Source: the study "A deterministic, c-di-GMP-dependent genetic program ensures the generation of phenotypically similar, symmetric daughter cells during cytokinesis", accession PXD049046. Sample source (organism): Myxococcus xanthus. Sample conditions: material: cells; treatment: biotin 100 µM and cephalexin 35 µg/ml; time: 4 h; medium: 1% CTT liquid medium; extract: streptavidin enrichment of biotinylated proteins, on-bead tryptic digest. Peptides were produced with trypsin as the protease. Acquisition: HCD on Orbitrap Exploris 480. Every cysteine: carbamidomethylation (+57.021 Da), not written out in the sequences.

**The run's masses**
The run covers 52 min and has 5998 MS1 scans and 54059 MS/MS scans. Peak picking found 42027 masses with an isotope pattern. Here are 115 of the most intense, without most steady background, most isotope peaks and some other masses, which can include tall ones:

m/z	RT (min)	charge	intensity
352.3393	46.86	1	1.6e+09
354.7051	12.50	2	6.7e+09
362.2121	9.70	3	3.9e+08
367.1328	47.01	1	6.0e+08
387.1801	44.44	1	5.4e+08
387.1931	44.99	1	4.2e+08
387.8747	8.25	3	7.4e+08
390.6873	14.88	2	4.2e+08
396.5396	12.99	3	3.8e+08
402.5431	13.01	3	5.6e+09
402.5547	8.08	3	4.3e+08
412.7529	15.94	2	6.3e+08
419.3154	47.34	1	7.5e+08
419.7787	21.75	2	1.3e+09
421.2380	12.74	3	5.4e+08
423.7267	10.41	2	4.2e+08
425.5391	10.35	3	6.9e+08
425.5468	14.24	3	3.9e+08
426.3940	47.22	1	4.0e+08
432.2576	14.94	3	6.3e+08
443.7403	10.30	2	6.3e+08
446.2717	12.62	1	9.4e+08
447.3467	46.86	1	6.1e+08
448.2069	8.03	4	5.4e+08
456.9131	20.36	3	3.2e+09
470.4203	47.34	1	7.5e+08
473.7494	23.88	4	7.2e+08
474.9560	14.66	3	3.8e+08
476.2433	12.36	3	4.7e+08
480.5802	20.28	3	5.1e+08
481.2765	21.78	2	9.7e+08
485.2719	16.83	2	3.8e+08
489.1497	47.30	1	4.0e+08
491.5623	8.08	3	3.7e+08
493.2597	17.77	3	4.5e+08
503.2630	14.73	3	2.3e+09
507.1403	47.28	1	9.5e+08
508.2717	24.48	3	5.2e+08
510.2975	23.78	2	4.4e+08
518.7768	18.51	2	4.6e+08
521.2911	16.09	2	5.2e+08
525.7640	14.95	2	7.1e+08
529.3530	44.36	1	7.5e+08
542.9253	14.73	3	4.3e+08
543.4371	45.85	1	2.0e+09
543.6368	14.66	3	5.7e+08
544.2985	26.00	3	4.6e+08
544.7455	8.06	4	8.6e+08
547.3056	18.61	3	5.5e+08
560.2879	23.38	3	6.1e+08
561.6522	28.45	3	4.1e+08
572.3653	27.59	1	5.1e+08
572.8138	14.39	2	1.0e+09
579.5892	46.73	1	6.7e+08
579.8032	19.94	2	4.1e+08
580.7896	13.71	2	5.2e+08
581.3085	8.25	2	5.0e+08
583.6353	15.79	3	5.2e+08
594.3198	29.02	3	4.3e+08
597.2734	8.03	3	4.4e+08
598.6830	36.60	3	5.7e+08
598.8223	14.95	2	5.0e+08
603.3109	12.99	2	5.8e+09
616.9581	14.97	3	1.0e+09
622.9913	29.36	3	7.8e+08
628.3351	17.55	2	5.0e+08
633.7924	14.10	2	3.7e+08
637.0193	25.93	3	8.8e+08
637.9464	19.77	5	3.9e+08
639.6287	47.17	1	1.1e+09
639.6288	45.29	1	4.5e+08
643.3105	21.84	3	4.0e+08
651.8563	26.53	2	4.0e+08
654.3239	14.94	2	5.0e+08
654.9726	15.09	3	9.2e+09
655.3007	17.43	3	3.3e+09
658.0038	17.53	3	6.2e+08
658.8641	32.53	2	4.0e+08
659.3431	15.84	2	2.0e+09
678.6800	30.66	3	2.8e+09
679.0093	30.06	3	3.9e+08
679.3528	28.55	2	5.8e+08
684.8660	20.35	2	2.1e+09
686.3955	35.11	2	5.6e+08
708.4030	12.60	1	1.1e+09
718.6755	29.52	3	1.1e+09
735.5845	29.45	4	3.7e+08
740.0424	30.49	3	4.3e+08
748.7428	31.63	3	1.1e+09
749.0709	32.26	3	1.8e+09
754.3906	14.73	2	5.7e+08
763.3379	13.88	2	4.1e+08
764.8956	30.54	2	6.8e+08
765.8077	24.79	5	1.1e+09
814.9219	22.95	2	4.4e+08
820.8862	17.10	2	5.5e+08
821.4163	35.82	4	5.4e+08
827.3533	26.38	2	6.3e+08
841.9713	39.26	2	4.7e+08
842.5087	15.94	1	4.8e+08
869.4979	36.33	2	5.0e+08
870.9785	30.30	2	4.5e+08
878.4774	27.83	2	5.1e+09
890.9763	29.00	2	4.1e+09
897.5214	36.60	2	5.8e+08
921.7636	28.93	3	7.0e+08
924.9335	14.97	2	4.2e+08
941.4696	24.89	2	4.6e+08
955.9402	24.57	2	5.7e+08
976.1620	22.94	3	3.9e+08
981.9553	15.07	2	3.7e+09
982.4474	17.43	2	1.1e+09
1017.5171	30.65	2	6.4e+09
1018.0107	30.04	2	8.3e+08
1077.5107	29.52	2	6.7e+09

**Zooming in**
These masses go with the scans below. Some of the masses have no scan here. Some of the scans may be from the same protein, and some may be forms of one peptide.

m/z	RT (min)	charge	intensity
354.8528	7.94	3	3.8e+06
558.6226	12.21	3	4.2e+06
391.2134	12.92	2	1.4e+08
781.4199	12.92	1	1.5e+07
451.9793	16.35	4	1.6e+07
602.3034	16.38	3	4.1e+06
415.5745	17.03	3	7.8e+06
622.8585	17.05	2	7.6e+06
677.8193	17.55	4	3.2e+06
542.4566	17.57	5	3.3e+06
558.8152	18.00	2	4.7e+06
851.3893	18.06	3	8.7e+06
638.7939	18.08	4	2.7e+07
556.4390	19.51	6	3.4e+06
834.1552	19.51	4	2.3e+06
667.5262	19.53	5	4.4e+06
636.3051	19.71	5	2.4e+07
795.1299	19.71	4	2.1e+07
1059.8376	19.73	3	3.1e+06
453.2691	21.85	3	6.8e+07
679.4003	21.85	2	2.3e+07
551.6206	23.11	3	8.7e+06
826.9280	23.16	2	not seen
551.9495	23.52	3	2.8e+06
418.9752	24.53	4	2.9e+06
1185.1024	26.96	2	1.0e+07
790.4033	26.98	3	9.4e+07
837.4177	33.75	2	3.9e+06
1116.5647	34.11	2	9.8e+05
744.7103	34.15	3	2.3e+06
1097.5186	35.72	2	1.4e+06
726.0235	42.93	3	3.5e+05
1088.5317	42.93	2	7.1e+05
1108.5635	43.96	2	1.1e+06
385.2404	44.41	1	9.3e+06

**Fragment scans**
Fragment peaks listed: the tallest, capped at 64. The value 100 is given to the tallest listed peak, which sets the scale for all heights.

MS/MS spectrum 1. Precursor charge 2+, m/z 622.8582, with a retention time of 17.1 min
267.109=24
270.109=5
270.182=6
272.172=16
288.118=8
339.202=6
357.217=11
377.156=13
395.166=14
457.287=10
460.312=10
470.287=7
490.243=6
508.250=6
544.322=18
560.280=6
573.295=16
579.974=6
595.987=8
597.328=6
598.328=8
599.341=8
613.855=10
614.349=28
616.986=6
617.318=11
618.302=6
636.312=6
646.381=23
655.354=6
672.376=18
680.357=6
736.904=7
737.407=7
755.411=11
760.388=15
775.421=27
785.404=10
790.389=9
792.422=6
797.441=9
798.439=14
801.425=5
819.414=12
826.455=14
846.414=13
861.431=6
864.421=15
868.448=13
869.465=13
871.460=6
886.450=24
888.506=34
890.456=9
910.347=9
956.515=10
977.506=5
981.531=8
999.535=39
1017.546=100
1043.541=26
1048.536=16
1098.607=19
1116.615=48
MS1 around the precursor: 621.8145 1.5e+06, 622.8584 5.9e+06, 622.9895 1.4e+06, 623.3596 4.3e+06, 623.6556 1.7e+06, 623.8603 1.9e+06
Candidate: KVELEGETIVK
Reliability: 99%
Lower-ranked matches: none
What each peak is: 270.109 -> int(GET-H2O), 288.118 -> int(GET), 339.202 -> b3-H2O, 357.217 -> b3, 460.312 -> y4, 599.341 -> b5, 613.855 -> precursor-H2O^2, 614.349 -> precursor-NH3^2, 646.381 -> y6, 775.421 -> y7, 785.404 -> b7, 868.448 -> b8-H2O, 886.450 -> b8, 888.506 -> y8, 981.531 -> b9-H2O, 999.535 -> b9, 1017.546 -> y9, 1098.607 -> b10, 1116.615 -> y10

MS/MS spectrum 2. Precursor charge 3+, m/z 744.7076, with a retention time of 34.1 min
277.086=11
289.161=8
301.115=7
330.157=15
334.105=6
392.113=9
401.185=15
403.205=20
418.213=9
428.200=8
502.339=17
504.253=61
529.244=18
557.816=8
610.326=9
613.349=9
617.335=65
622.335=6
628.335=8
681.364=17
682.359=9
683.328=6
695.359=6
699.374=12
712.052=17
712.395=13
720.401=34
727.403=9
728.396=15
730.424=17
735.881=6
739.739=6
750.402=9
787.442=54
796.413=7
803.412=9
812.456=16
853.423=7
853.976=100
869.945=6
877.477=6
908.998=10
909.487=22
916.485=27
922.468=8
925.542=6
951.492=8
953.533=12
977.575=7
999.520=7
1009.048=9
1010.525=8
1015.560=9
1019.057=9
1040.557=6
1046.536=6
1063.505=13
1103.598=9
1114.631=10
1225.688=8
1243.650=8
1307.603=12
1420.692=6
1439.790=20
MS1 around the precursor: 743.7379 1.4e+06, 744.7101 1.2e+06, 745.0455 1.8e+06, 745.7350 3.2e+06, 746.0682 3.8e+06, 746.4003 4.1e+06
Candidate: TLDQGLALLDEM(ox)EGLLTNNR
Reliability: 99%
Lower-ranked matches: none
What each peak is: 289.161 -> y2, 301.115 -> int(DQG), 334.105 -> int(M(ox)EG), 392.113 -> int(DEM(ox)), 403.205 -> y3, 504.253 -> y4, 610.326 -> b6-H2O, 617.335 -> y5, 628.335 -> b6, 681.364 -> b7-H2O, 699.374 -> b7, 730.424 -> y6, 787.442 -> y7, 812.456 -> b8, 916.485 -> y8, 925.542 -> b9, 999.520 -> y9-CH4SO, 1040.557 -> b10, 1063.505 -> y9, 1307.603 -> y11, 1420.692 -> y12

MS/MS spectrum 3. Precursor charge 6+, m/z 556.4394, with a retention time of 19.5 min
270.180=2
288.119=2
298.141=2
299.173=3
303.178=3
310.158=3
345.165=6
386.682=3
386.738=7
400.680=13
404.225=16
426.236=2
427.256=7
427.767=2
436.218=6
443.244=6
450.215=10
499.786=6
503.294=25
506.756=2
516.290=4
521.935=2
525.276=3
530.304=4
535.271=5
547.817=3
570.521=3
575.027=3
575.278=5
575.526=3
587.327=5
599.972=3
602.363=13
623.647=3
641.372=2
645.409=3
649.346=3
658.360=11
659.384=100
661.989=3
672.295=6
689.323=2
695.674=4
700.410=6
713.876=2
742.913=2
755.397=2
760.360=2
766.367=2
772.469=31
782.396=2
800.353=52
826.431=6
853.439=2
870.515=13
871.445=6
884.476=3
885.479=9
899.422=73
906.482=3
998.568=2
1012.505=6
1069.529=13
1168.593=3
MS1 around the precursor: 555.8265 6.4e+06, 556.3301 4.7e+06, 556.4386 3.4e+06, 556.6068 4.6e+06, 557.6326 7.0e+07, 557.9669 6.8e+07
Candidate: ADTLKPEAPNPDTDAYAHESELDAHLQTKR
Reliability: 90%
Lower-ranked matches: none
What each peak is: 288.119 -> b3, 404.225 -> y10^3, 427.256 -> y7^2, 521.935 -> y13^3, 599.972 -> y15^3, 623.647 -> y16^3, 645.409 -> y5, 649.346 -> y11^2, 661.989 -> y17^3, 695.674 -> y18^3, 713.876 -> y12^2, 755.397 -> b7, 760.360 -> b15-NH3^2, 766.367 -> y20^3, 782.396 -> y13^2, 826.431 -> b8
Another precursor seems to contribute: LQGLLAGQGVR, 2+, precursor 556.33. Ions: 299.173 -> b3, 516.290 -> y5, 587.327 -> y6, 700.410 -> y7, 870.515 -> y9

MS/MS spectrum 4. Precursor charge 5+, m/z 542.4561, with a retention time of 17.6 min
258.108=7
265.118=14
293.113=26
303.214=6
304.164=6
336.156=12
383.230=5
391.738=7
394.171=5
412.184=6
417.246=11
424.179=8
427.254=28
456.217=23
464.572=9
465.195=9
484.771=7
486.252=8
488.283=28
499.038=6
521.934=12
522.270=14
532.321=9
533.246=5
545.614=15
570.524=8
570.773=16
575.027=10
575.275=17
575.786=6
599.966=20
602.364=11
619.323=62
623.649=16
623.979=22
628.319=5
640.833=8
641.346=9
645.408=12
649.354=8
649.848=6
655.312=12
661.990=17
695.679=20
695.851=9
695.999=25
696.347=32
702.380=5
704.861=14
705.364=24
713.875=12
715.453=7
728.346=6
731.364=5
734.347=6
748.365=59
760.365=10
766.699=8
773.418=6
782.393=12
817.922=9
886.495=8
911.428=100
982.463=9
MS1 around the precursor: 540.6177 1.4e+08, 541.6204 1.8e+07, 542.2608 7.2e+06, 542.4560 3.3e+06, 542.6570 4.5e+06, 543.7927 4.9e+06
Compared with scan 3, this peptide measures about 625.35 Da lighter. Recurring here: scan 3's y11^2, y12^2, y13^2, y13^3, y15^3, y16^3, y17^3 and y18^3.
Candidate: EAPNPDTDAYAHESELDAHLQTKR
Reliability: 99%
Lower-ranked matches: none
What each peak is: 303.214 -> y2, 391.738 -> y6^2, 394.171 -> b4-H2O, 412.184 -> b4, 427.254 -> y7^2, 484.771 -> y8^2, 521.934 -> y13^3, 522.270 -> y13^3 isotope, 532.321 -> y4, 545.614 -> y14^3, 599.966 -> y15^3, 623.649 -> y16^3, 623.979 -> y16^3 isotope, 640.833 -> y11-NH3^2, 645.408 -> y5, 649.354 -> y11^2, 661.990 -> y17^3, 695.679 -> y18^3, 704.861 -> y12-H2O^2, 705.364 -> y12-NH3^2, 713.875 -> y12^2, 782.393 -> y13^2, 817.922 -> y14^2

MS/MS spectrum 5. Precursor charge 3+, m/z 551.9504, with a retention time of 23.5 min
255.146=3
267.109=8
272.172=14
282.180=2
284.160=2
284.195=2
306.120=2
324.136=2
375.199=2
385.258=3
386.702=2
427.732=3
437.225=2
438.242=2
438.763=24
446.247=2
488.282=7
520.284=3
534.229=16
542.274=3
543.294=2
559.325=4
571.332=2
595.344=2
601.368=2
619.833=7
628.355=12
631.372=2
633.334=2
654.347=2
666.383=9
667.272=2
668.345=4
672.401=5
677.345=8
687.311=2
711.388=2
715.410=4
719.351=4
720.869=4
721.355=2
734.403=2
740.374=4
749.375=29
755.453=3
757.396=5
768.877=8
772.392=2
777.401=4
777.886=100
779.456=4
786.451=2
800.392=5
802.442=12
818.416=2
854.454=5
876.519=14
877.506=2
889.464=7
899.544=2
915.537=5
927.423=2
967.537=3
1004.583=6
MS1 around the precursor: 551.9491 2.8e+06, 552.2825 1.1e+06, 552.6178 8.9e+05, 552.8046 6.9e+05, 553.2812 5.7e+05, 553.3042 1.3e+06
Candidate: VGGSN(deam)RDLPEGWIPR
Reliability: 99%
Lower-ranked matches: none
What each peak is: 255.146 -> y2-NH3, 272.172 -> y2, 385.258 -> y3, 427.732 -> y7^2, 571.332 -> y4, 619.833 -> y10^2, 628.355 -> y5, 668.345 -> y11-H2O^2, 677.345 -> y11^2, 687.311 -> b7, 720.869 -> y12^2, 740.374 -> b14^2, 749.375 -> y13^2, 757.396 -> y6, 768.877 -> y14-H2O^2, 772.392 -> a8, 777.886 -> y14^2, 800.392 -> b8, 854.454 -> y7, 967.537 -> y8

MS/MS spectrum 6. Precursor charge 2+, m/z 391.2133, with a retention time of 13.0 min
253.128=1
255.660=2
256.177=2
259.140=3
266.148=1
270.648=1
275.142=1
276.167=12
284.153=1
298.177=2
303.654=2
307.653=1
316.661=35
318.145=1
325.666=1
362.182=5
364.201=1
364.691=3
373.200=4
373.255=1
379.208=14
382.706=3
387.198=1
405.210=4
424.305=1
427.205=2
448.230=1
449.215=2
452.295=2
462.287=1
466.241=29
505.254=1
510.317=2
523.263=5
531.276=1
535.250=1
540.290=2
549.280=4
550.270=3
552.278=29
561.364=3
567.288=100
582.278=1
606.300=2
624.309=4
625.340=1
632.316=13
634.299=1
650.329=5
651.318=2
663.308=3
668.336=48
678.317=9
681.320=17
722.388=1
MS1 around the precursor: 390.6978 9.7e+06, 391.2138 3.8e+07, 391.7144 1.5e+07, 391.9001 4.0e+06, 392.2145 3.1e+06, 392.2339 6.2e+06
Candidate: LTTSFGR
Reliability: 99%
Lower-ranked matches: none
What each peak is: 275.142 -> y5-H2O^2, 298.177 -> b3-H2O, 325.666 -> y6-H2O^2, 362.182 -> y3-NH3, 379.208 -> y3, 448.230 -> y4-H2O, 449.215 -> y4-NH3, 466.241 -> y4, 549.280 -> y5-H2O, 567.288 -> y5, 650.329 -> y6-H2O, 668.336 -> y6
Another precursor seems to contribute: RVPVPDHVVR, 3+, precursor 391.90. Ions: 256.177 -> b2, 373.255 -> y3, 452.295 -> b4, 510.317 -> y4, 625.340 -> y5

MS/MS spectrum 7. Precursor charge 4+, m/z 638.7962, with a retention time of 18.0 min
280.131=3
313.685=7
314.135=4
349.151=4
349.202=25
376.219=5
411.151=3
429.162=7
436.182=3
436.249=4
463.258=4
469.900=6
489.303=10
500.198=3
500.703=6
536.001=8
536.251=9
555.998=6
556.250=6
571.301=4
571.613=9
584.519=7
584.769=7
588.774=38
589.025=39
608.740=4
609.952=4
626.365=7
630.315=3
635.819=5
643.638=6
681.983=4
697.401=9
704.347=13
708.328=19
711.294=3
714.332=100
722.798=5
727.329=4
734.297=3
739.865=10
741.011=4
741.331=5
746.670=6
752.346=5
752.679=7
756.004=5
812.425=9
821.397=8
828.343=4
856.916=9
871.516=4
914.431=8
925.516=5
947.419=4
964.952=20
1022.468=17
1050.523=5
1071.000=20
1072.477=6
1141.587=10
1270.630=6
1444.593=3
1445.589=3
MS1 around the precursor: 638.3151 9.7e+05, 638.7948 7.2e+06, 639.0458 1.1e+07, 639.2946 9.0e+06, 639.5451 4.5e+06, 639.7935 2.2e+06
Against scan 4, this peptide measures about 156.09 Da lighter. Shifted by that mass, divided by the ion's charge: that scan's y7^2 to 349.202 (y6^2 here), y11^2 to 571.301 (y10^2 here), y12^2 to 635.819 (y11^2 here), y13^2 to 704.347 (y12^2 here), y13^3 to 469.900 (y12^3 here).
Candidate: EAPNPDTDAYAHESELDAHLQTK
Reliability: 99%
Lower-ranked matches: none
What each peak is: 280.131 -> b3-H2O, 313.685 -> y5^2, 314.135 -> int(PDT), 349.202 -> y6^2, 376.219 -> y3, 429.162 -> int(PDTD), 463.258 -> y8^2, 469.900 -> y12^3, 489.303 -> y4, 500.198 -> int(PDTDA), 571.301 -> y10^2, 571.613 -> y15^3, 588.774 -> y21^4, 589.025 -> y21^4 isotope, 609.952 -> y16^3, 626.365 -> y5, 635.819 -> y11^2, 643.638 -> y17^3, 681.983 -> y18^3, 697.401 -> y6, 704.347 -> y12^2, 714.332 -> y19^3, 739.865 -> y13^2, 752.346 -> y20^3, 752.679 -> y20^3 isotope, 812.425 -> y7, 821.397 -> y14^2, 856.916 -> y15^2, 914.431 -> y16^2, 925.516 -> y8, 964.952 -> y17^2, 1022.468 -> y18^2, 1071.000 -> y19^2, 1141.587 -> y10, 1270.630 -> y11

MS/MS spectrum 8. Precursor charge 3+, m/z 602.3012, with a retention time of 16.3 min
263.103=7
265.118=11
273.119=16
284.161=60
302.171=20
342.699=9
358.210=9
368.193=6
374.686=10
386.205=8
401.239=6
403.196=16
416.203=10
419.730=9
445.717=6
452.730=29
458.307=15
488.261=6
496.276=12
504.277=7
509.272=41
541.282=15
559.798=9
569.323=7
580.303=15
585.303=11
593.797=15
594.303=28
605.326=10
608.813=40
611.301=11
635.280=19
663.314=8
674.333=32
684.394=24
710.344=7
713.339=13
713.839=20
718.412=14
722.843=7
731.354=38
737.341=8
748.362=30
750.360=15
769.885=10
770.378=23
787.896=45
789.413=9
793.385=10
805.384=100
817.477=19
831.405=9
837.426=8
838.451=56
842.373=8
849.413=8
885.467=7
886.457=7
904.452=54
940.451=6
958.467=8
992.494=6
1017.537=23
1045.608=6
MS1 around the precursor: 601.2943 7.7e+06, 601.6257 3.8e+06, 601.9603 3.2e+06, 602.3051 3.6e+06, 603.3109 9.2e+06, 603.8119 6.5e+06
Candidate: MVINMGPSHPATHGTVR
Reliability: 99%
Lower-ranked matches: none
What each peak is: 358.210 -> y3-NH3, 419.730 -> y8^2, 488.261 -> y9^2, 580.303 -> y11^2, 608.813 -> y12^2, 674.333 -> y13^2, 722.843 -> y14-NH3^2, 731.354 -> y14^2, 787.896 -> y15^2, 837.426 -> y16^2, 838.451 -> y8
Another precursor seems to contribute: SAGGIVLTGTAAGK, 2+, precursor 601.84. Ions: 273.119 -> b4, 386.205 -> b5, 504.277 -> y6, 605.326 -> y7, 718.412 -> y8, 817.477 -> y9

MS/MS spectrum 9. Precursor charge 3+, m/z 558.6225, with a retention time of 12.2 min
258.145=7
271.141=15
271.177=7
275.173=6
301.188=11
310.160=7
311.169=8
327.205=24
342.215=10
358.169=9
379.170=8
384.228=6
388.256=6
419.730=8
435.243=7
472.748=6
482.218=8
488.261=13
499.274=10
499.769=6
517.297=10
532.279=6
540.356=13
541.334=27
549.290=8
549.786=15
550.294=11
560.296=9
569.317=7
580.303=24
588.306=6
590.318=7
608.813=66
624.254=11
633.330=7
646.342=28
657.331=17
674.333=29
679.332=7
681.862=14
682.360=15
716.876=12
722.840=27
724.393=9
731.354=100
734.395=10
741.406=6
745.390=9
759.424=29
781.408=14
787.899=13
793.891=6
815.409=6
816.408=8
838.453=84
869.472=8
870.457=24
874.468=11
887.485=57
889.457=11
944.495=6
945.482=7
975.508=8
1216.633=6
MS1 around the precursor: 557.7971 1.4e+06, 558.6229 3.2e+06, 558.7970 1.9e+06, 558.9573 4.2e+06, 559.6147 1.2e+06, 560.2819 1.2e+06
Against scan 8, this peptide measures about 131.04 Da lighter. The peaks in common include that scan's y8, y8^2, y9^2, y11^2, y12^2, y13^2, y14^2 and y15^2.
Candidate: VINMGPSHPATHGTVR
Reliability: 99%
Lower-ranked matches: none
What each peak is: 258.145 -> int(GTV), 327.205 -> b3, 419.730 -> y8^2, 488.261 -> y9^2, 569.317 -> y5, 580.303 -> y11^2, 608.813 -> y12^2, 674.333 -> y13^2, 722.840 -> y14-NH3^2, 731.354 -> y14^2, 741.406 -> y7, 787.899 -> y15^2, 838.453 -> y8, 975.508 -> y9, 1216.633 -> y12

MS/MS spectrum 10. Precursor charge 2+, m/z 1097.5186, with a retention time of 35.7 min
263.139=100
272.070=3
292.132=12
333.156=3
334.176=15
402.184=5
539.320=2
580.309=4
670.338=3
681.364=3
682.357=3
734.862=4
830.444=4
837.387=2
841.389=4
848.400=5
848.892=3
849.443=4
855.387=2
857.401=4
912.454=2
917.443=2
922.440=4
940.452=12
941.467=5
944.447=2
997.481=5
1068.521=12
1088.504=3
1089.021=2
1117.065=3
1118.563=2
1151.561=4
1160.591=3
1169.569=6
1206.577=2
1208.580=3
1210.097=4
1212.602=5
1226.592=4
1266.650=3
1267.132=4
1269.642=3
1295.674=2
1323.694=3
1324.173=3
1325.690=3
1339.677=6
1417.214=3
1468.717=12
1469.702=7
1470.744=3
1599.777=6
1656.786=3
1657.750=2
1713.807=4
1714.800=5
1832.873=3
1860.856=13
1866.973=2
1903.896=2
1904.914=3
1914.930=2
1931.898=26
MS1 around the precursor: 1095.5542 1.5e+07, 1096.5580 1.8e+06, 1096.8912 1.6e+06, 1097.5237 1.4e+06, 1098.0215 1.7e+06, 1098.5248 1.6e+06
Candidate: LTDHLTCVGATGLEMGGFAPF
Reliability: 99%
Lower-ranked matches: none
What each peak is: 263.139 -> y2, 333.156 -> int(GGFA), 334.176 -> y3, 580.309 -> b5, 670.338 -> b13^2, 681.364 -> b6, 734.862 -> b14^2, 841.389 -> b7, 848.400 -> b17-H2O^2, 855.387 -> y8, 857.401 -> b17^2, 922.440 -> b8-H2O, 940.452 -> b8, 997.481 -> b9, 1068.521 -> b10, 1088.504 -> precursor-H2O^2, 1089.021 -> precursor-NH3^2, 1151.561 -> b11-H2O, 1169.569 -> b11, 1208.580 -> b12-H2O, 1226.592 -> b12, 1339.677 -> b13, 1468.717 -> b14, 1599.777 -> b15, 1656.786 -> b16, 1713.807 -> b17, 1714.800 -> b17 isotope, 1832.873 -> a18, 1860.856 -> b18, 1931.898 -> b19

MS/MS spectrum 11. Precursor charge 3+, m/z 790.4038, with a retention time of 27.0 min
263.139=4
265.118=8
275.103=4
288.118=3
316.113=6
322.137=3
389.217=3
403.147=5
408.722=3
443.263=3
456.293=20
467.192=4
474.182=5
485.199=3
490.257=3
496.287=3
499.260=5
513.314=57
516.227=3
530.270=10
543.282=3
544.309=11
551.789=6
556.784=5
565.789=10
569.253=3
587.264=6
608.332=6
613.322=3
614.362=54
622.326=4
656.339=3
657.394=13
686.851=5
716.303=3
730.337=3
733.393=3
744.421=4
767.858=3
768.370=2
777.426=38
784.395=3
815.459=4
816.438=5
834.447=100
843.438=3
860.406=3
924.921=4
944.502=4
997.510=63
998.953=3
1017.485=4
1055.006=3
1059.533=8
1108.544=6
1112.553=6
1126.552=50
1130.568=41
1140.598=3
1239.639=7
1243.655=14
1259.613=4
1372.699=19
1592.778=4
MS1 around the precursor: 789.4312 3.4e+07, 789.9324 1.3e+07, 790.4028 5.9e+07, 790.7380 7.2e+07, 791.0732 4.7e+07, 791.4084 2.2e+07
Candidate: TKGTGVISAEDAIEYGYTGPALR
Reliability: 99%
Lower-ranked matches: none
What each peak is: 265.118 -> int(YT), 288.118 -> int(SAE), 316.113 -> int(AED), 322.137 -> int(GYT), 389.217 -> y7^2, 403.147 -> int(SAED), 408.722 -> y8-H2O^2, 456.293 -> y4, 490.257 -> y9-H2O^2, 496.287 -> y5-NH3, 499.260 -> y9^2, 513.314 -> y5, 530.270 -> b11^2, 544.309 -> b6, 556.784 -> b12-H2O^2, 565.789 -> b12^2, 613.322 -> b13-H2O^2, 614.362 -> y6, 622.326 -> b13^2, 657.394 -> b7, 686.851 -> b14^2, 744.421 -> b8, 777.426 -> y7, 784.395 -> precursor-H2O^3, 815.459 -> b9, 816.438 -> y8-H2O, 834.447 -> y8, 944.502 -> b10, 997.510 -> y9, 1059.533 -> b11, 1108.544 -> y10-H2O, 1112.553 -> b12-H2O, 1126.552 -> y10, 1130.568 -> b12, 1239.639 -> y11, 1243.655 -> b13, 1372.699 -> b14, 1592.778 -> b16

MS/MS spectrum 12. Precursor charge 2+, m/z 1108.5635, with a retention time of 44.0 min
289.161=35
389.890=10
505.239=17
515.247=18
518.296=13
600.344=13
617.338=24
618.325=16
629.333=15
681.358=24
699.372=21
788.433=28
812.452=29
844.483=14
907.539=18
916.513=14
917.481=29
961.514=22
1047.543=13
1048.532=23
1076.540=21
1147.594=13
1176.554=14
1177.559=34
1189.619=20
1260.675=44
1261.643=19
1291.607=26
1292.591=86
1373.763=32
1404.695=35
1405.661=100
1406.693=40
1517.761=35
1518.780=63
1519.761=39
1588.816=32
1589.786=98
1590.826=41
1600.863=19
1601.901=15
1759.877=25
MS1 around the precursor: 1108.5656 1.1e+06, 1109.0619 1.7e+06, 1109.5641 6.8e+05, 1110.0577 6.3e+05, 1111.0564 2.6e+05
Relative to scan 2, this peptide measures about 15.99 Da lighter. Shared peaks include that scan's b7, b8, y2 and y5. Shifted by that mass: that scan's y11 to 1291.607, y12 to 1404.695.
Candidate: TLDQGLALLDEMEGLLTNNR
Reliability: 90%
Lower-ranked matches: none
What each peak is: 289.161 -> y2, 515.247 -> b5, 617.338 -> y5, 681.358 -> b7-H2O, 699.372 -> b7, 812.452 -> b8, 907.539 -> b9-H2O, 1047.543 -> y9, 1176.554 -> y10, 1291.607 -> y11, 1404.695 -> y12, 1517.761 -> y13, 1588.816 -> y14

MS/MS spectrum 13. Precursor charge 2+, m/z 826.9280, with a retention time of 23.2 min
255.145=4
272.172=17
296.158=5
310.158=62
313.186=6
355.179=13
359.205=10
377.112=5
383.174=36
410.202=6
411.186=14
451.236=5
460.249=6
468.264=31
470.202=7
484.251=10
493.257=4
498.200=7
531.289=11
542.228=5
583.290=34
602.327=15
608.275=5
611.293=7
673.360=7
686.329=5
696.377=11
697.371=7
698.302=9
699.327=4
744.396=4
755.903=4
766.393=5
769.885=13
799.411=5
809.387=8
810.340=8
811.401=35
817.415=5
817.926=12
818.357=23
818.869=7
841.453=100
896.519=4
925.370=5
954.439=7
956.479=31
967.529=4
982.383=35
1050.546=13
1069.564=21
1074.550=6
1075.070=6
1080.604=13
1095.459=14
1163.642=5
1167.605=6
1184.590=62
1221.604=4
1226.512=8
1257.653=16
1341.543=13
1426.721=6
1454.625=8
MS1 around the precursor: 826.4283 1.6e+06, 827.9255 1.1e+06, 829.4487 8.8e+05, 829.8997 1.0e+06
Against scan 5, the neutral mass is about 0.99 Da lighter. The peaks in common include that scan's y2 and y8. Moved by the same mass: scan 5's b7 to 686.329, b8 to 799.411.
Candidate: VGGSNRDLPEGWIPR
Reliability: 60%
Lower-ranked matches: none
What each peak is: 255.145 -> y2-NH3, 272.172 -> y2, 686.329 -> b7, 799.411 -> b8, 817.926 -> precursor-H2O^2, 967.529 -> y8

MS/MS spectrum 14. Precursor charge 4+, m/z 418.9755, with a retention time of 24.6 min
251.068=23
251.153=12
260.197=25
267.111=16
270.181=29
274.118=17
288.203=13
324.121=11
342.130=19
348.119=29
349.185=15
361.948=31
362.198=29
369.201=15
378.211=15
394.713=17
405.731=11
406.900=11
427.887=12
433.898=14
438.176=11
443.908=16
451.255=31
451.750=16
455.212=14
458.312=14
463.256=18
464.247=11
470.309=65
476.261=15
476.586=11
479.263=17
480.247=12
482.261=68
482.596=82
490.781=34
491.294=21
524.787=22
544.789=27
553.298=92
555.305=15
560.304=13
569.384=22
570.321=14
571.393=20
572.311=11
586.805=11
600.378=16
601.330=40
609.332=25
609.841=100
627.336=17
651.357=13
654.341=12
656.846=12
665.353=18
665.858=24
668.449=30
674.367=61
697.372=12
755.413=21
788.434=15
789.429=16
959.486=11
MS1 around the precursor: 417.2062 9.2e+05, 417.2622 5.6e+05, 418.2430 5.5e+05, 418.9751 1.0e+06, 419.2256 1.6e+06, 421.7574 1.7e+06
Candidate: IDPEIGFLH(ox)RGFQK
Reliability: 30%
Lower-ranked matches: none
What each peak is: 324.121 -> int(DPE-H2O), 342.130 -> int(DPE), 361.948 -> y12^4, 362.198 -> y12^4 isotope, 369.201 -> y9^3, 394.713 -> y6^2, 406.900 -> y10^3, 451.255 -> y7^2, 455.212 -> b4, 479.263 -> y4, 482.261 -> y12^3, 482.596 -> y12^3 isotope, 524.787 -> y8^2, 544.789 -> y9-NH3^2, 553.298 -> y9^2, 601.330 -> y10-NH3^2, 609.841 -> y10^2, 665.353 -> y11-H2O^2, 665.858 -> y11-NH3^2, 674.367 -> y11^2

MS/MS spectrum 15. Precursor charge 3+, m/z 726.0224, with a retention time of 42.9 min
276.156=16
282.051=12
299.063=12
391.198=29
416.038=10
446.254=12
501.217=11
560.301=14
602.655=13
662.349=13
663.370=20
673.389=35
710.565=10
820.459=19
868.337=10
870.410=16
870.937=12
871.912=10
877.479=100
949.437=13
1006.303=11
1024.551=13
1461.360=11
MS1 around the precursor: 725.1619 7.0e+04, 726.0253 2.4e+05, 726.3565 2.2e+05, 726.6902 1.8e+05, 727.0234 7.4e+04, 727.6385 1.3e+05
Candidate: LNYLSAMMNNFGFLNAVEK
Reliability: 99%
Lower-ranked matches: none
What each peak is: 276.156 -> y2, 391.198 -> b3, 560.301 -> y5, 662.349 -> b6, 673.389 -> y6, 820.459 -> y7, 877.479 -> y8, 1024.551 -> y9

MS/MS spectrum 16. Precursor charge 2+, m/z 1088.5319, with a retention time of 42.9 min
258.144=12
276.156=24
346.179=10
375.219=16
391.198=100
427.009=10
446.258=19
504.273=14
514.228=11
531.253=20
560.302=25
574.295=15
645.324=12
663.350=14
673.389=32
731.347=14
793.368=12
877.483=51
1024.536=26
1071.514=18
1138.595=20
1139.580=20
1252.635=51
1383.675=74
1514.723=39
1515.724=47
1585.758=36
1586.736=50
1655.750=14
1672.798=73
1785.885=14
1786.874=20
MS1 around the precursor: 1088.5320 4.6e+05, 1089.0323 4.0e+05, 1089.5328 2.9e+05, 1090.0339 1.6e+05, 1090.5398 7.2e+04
The same neutral mass as scan 15, at another charge and at about the same time. The peaks in common include scan 15's b3, y2, y5, y6, y8 and y9.
Candidate: LNYLSAMMNNFGFLNAVEK
Reliability: 99%
Lower-ranked matches: none
What each peak is: 258.144 -> y2-H2O, 276.156 -> y2, 375.219 -> y3, 391.198 -> b3, 446.258 -> y4, 504.273 -> b4, 560.302 -> y5, 574.295 -> b5-NH3, 645.324 -> b6-NH3, 673.389 -> y6, 793.368 -> y14^2, 877.483 -> y8, 1024.536 -> y9, 1138.595 -> y10, 1252.635 -> y11, 1383.675 -> y12, 1514.723 -> y13, 1515.724 -> y13 isotope, 1585.758 -> y14, 1655.750 -> y15-NH3, 1672.798 -> y15, 1785.885 -> y16, 1786.874 -> y16 isotope

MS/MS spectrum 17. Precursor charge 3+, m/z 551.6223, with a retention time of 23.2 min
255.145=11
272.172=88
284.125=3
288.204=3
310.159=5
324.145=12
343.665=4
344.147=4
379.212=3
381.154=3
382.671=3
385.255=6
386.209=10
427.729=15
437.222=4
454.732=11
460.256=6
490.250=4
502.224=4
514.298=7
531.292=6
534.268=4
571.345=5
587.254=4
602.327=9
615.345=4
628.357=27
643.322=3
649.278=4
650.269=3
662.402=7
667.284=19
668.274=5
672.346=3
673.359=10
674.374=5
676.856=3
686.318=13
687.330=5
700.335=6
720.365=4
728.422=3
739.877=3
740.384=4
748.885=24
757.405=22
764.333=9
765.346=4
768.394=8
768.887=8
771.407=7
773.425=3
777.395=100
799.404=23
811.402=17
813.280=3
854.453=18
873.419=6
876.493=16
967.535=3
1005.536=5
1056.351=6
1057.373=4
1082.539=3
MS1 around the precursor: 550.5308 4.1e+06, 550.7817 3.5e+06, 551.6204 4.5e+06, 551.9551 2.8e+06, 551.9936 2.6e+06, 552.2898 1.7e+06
Against scan 5, this peptide measures about 0.98 Da lighter. The peaks in common include that scan's y2, y3, y5, y6, y7, y7^2 and y8. Moved by the same mass, divided by the ion's charge: that scan's b7 to 686.318, b8 to 799.404, b14^2 to 739.877, y11^2 to 676.856, y12^2 to 720.365.
Candidate: VGGSNRDLPEGWIPR
Reliability: 99%
Lower-ranked matches: none
What each peak is: 255.145 -> y2-NH3, 272.172 -> y2, 284.125 -> int(PEG), 343.665 -> b7^2, 385.255 -> y3, 427.729 -> y7^2, 628.357 -> y5, 676.856 -> y11^2, 686.318 -> b7, 720.365 -> y12^2, 739.877 -> b14^2, 740.384 -> b14^2 isotope, 748.885 -> y13^2, 757.405 -> y6, 768.394 -> y14-H2O^2, 768.887 -> y14-NH3^2, 771.407 -> a8, 777.395 -> y14^2, 799.404 -> b8, 854.453 -> y7, 967.535 -> y8

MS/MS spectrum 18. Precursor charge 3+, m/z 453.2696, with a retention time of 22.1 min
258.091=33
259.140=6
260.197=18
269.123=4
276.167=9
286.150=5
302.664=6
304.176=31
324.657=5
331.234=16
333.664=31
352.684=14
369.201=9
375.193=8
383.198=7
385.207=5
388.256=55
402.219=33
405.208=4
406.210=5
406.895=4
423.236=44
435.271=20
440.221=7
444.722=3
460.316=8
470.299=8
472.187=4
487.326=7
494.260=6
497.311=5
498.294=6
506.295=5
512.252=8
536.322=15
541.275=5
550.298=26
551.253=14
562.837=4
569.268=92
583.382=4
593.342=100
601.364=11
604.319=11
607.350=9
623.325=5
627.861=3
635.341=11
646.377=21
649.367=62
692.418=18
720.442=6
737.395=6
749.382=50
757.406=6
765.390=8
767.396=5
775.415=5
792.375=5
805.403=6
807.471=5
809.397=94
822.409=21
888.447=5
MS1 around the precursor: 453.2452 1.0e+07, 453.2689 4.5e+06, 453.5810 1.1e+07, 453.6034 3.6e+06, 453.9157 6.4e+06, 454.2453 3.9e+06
Relative to scan 1, this peptide measures about 113.09 Da heavier. Shared peaks include that scan's y4, y6 and y7. Moved by the same mass: that scan's b3 to 470.299 (b4 here).
Candidate: LKVELEGETIVK
Reliability: 90%
Lower-ranked matches: none
What each peak is: 460.316 -> y4, 470.299 -> b4, 550.298 -> y10-NH3^2, 583.382 -> b5, 646.377 -> y6, 757.406 -> y7-H2O, 775.415 -> y7
Another precursor seems to contribute: ERPEGPVGLFTR, 3+, precursor 453.24. Ions: 276.167 -> y2, 286.150 -> b2, 423.236 -> y3, 536.322 -> y4, 569.268 -> b5, 593.342 -> y5, 765.390 -> b7, 822.409 -> b8

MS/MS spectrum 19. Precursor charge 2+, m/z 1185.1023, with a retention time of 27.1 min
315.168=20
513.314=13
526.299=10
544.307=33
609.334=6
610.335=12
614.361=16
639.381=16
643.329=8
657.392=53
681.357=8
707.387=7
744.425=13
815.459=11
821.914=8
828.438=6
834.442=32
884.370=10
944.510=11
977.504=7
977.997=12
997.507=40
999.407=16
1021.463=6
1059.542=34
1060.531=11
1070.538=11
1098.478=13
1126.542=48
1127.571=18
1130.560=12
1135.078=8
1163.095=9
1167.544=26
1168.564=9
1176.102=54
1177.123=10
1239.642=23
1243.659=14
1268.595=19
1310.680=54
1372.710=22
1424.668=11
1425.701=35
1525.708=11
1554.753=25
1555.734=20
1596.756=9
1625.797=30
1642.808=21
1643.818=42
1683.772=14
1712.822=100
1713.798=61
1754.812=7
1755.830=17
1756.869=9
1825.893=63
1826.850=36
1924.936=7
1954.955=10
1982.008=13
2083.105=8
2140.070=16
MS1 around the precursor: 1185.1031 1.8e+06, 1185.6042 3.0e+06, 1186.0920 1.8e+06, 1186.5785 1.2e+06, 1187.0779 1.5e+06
The same neutral mass as scan 11, in a different charge state and at about the same time. Recurring here: that scan's b13, b14, y5, y6, y8, y9, y10 and y11.
Candidate: TKGTGVISAEDAIEYGYTGPALR
Reliability: 99%
Lower-ranked matches: none
What each peak is: 315.168 -> int(GTGV), 513.314 -> y5, 526.299 -> b6-H2O, 544.307 -> b6, 614.361 -> y6, 639.381 -> b7-H2O, 657.392 -> b7, 744.425 -> b8, 815.459 -> b9, 834.442 -> y8, 944.510 -> b10, 997.507 -> y9, 1059.542 -> b11, 1070.538 -> y21^2, 1126.542 -> y10, 1130.560 -> b12, 1176.102 -> precursor-H2O^2, 1239.642 -> y11, 1243.659 -> b13, 1310.680 -> y12, 1372.710 -> b14, 1425.701 -> y13, 1554.753 -> y14, 1625.797 -> y15, 1712.822 -> y16, 1755.830 -> b17, 1825.893 -> y17, 1924.936 -> y18, 1982.008 -> y19, 2140.070 -> y21

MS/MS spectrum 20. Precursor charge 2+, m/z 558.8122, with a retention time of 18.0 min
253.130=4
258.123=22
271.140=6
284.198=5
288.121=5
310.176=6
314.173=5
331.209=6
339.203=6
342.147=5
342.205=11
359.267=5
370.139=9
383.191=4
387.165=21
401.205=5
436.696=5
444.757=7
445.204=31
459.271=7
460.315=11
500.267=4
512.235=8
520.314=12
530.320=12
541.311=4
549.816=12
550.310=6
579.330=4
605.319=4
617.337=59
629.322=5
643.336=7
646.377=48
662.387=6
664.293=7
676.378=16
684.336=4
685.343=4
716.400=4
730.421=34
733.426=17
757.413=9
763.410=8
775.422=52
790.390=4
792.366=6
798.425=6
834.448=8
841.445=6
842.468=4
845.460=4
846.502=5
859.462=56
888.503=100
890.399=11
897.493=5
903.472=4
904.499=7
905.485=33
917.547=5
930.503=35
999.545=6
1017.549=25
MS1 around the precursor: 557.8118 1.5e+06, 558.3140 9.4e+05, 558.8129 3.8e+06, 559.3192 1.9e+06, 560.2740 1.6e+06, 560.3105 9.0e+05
Against scan 1, this peptide measures about 128.09 Da lighter. The peaks in common include that scan's y4, y6, y7, y8 and y9.
Candidate: VELEGETIVK
Reliability: 99%
Lower-ranked matches: none
What each peak is: 288.121 -> int(GET), 342.205 -> b3, 359.267 -> y3, 401.205 -> int(GETI), 444.757 -> y8^2, 460.315 -> y4, 500.267 -> y9-H2O^2, 646.377 -> y6, 757.413 -> y7-H2O, 775.422 -> y7, 888.503 -> y8, 999.545 -> y9-H2O, 1017.549 -> y9
Another precursor seems to contribute: WAEISAQVGR, 2+, precursor 558.79. Ions: 258.123 -> b2, 331.209 -> y3, 387.165 -> b3, 459.271 -> y4, 617.337 -> y6, 730.421 -> y7, 859.462 -> y8, 930.503 -> y9

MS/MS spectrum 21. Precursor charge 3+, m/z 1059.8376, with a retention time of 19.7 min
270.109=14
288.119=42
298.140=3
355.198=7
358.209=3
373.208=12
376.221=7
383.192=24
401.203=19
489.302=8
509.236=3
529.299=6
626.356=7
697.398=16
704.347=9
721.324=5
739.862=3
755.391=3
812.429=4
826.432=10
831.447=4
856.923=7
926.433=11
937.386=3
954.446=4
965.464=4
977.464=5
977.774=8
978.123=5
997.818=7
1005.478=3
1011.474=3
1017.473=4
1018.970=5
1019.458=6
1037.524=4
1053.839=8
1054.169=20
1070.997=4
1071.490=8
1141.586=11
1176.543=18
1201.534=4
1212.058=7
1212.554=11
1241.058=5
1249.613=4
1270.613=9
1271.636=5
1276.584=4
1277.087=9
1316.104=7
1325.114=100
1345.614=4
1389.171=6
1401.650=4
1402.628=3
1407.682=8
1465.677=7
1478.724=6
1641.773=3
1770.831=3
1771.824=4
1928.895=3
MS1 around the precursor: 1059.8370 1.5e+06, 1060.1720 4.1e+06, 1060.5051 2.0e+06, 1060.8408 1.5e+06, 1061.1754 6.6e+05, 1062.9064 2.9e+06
Relative to scan 3, this peptide measures about 156.10 Da lighter. Recurring here: scan 3's b3, b7 and b8. Moved by the same mass, divided by the ion's charge: scan 3's y5 to 489.302 (y4 here), y13^2 to 704.347 (y12^2 here).
Candidate: ADTLKPEAPNPDTDAYAHESELDAHLQTK
Reliability: 99%
Lower-ranked matches: none
What each peak is: 270.109 -> b3-H2O, 288.119 -> b3, 298.140 -> int(PEA), 355.198 -> int(KPE), 358.209 -> y3-H2O, 373.208 -> a4, 376.221 -> y3, 383.192 -> b4-H2O, 401.203 -> b4, 489.302 -> y4, 509.236 -> int(PEAPN), 529.299 -> b5, 626.356 -> b6, 697.398 -> y6, 704.347 -> y12^2, 739.862 -> y13^2, 755.391 -> b7, 812.429 -> y7, 826.432 -> b8, 856.923 -> y15^2, 954.446 -> b18^2, 997.818 -> y27^3, 1018.970 -> b19^2, 1037.524 -> b10, 1053.839 -> precursor-H2O^3, 1054.169 -> precursor-NH3^3, 1070.997 -> y19^2, 1071.490 -> y19^2 isotope, 1141.586 -> y10, 1176.543 -> y21^2, 1212.058 -> y22^2, 1212.554 -> y22^2 isotope, 1241.058 -> b23^2, 1249.613 -> b12, 1270.613 -> y11, 1276.584 -> b24^2, 1277.087 -> b24^2 isotope, 1316.104 -> y24-H2O^2, 1325.114 -> y24^2, 1389.171 -> y25^2, 1401.650 -> b26^2, 1407.682 -> y12, 1465.677 -> b14, 1478.724 -> y13, 1641.773 -> y14, 1770.831 -> b17, 1771.824 -> b17 isotope, 1928.895 -> y17

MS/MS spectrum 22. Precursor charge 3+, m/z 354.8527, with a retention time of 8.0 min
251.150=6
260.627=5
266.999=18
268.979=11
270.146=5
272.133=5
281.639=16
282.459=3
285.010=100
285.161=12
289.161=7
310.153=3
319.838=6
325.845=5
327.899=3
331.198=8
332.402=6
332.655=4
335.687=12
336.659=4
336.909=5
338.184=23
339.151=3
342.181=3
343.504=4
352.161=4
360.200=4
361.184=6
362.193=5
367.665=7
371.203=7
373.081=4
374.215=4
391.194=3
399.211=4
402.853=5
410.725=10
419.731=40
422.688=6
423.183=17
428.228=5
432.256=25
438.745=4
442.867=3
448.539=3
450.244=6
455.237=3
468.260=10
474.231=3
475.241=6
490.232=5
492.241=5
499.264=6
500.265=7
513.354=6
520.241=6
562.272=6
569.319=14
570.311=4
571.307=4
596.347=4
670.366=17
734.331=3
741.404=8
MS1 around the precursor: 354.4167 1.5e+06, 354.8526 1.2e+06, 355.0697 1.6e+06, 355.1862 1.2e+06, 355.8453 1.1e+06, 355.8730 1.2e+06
Compared with scan 9, the neutral mass is about 611.31 Da lighter. The peaks in common include that scan's y5, y7 and y8^2.
Candidate: SHPATHGTVR
Reliability: 99%
Lower-ranked matches: none
What each peak is: 270.146 -> int(PAT), 285.161 -> y5^2, 310.153 -> int(ATH), 325.845 -> y9^3, 335.687 -> y6^2, 362.193 -> y7-H2O^2, 371.203 -> y7^2, 410.725 -> y8-H2O^2, 419.731 -> y8^2, 432.256 -> y4, 569.319 -> y5, 670.366 -> y6, 741.404 -> y7

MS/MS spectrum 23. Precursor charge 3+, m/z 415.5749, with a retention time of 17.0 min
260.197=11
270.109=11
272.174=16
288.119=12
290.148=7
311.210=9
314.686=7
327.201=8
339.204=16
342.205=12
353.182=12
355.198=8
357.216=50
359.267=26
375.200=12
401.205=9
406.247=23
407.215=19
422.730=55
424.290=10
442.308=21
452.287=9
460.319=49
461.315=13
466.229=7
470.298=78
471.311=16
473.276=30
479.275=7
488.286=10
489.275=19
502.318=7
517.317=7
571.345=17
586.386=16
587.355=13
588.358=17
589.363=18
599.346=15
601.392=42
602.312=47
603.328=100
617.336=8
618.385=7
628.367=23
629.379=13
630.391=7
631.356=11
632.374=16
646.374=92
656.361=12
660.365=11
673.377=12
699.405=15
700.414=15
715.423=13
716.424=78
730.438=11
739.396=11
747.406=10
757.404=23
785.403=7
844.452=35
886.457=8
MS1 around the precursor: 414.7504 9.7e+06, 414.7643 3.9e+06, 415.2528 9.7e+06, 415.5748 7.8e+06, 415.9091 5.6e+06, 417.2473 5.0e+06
The same neutral mass as scan 1, in a different charge state and at about the same time. Shared peaks include scan 1's b3, b5, b7, b8, y4 and y6.
Candidate: KVELEGETIVK
Reliability: 99%
Lower-ranked matches: none
What each peak is: 270.109 -> int(GET-H2O), 288.119 -> int(GET), 314.686 -> y6-H2O^2, 339.204 -> b3-H2O, 342.205 -> int(VEL), 357.216 -> b3, 359.267 -> y3, 401.205 -> int(GETI), 442.308 -> y4-H2O, 452.287 -> b4-H2O, 460.319 -> y4, 470.298 -> b4, 571.345 -> y5-H2O, 589.363 -> y5, 599.346 -> b5, 628.367 -> y6-H2O, 646.374 -> y6, 656.361 -> b6, 757.404 -> y7-H2O, 785.403 -> b7, 886.457 -> b8

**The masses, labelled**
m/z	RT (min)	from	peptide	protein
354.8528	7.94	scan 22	SHPATHGTVR	nuoD
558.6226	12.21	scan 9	VINMGPSHPATHGTVR	nuoD
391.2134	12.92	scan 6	LTTSFGR	nuoD
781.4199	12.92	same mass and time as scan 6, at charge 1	LTTSFGR	nuoD
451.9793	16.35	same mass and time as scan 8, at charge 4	MVINMGPSHPATHGTVR	nuoD
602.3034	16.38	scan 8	MVINMGPSHPATHGTVR	nuoD
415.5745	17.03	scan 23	KVELEGETIVK	nuoD
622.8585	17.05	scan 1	KVELEGETIVK	nuoD
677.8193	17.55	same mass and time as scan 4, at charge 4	EAPNPDTDAYAHESELDAHLQTKR	nuoD
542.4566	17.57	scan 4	EAPNPDTDAYAHESELDAHLQTKR	nuoD
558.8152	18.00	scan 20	VELEGETIVK	nuoD
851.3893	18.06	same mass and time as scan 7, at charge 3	EAPNPDTDAYAHESELDAHLQTK	nuoD
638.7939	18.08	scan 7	EAPNPDTDAYAHESELDAHLQTK	nuoD
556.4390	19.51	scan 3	ADTLKPEAPNPDTDAYAHESELDAHLQTKR	nuoD
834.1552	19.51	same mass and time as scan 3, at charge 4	ADTLKPEAPNPDTDAYAHESELDAHLQTKR	nuoD
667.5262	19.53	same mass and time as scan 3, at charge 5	ADTLKPEAPNPDTDAYAHESELDAHLQTKR	nuoD
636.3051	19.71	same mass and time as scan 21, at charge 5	ADTLKPEAPNPDTDAYAHESELDAHLQTK	nuoD
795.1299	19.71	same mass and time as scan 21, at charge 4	ADTLKPEAPNPDTDAYAHESELDAHLQTK	nuoD
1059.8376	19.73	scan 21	ADTLKPEAPNPDTDAYAHESELDAHLQTK	nuoD
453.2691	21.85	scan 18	LKVELEGETIVK	nuoD
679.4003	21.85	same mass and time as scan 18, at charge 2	LKVELEGETIVK	nuoD
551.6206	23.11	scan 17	VGGSNRDLPEGWIPR	nuoD
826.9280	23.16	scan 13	VGGSNRDLPEGWIPR (uncertain)	nuoD, if the peptide is right
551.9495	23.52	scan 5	VGGSN(deam)RDLPEGWIPR	nuoD
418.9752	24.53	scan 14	IDPEIGFLH(ox)RGFQK (only a guess)	nuoD, if the peptide is right
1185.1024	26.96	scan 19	TKGTGVISAEDAIEYGYTGPALR	nuoD
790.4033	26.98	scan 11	TKGTGVISAEDAIEYGYTGPALR	nuoD
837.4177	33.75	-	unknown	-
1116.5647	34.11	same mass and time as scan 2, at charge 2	TLDQGLALLDEM(ox)EGLLTNNR	nuoD
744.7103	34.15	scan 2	TLDQGLALLDEM(ox)EGLLTNNR	nuoD
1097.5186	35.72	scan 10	LTDHLTCVGATGLEMGGFAPF	nuoD
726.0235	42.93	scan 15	LNYLSAMMNNFGFLNAVEK	nuoD
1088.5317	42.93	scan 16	LNYLSAMMNNFGFLNAVEK	nuoD
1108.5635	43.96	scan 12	TLDQGLALLDEMEGLLTNNR	nuoD
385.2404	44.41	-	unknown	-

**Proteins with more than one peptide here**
- Scans 1, 2, 3, 4, 5, 6, 7, 8, 9, 10, 11, 12, 15, 16, 17, 18, 19, 20, 21, 22 and 23: 16 peptides of NADH-quinone oxidoreductase subunit D (nuoD, Q1D8S7). These scans cover residues 2-60, 91-109, 132-152, 174-195, 199-218 and 224-246 of its 415 residues. Scans 13 and 14 may belong here too.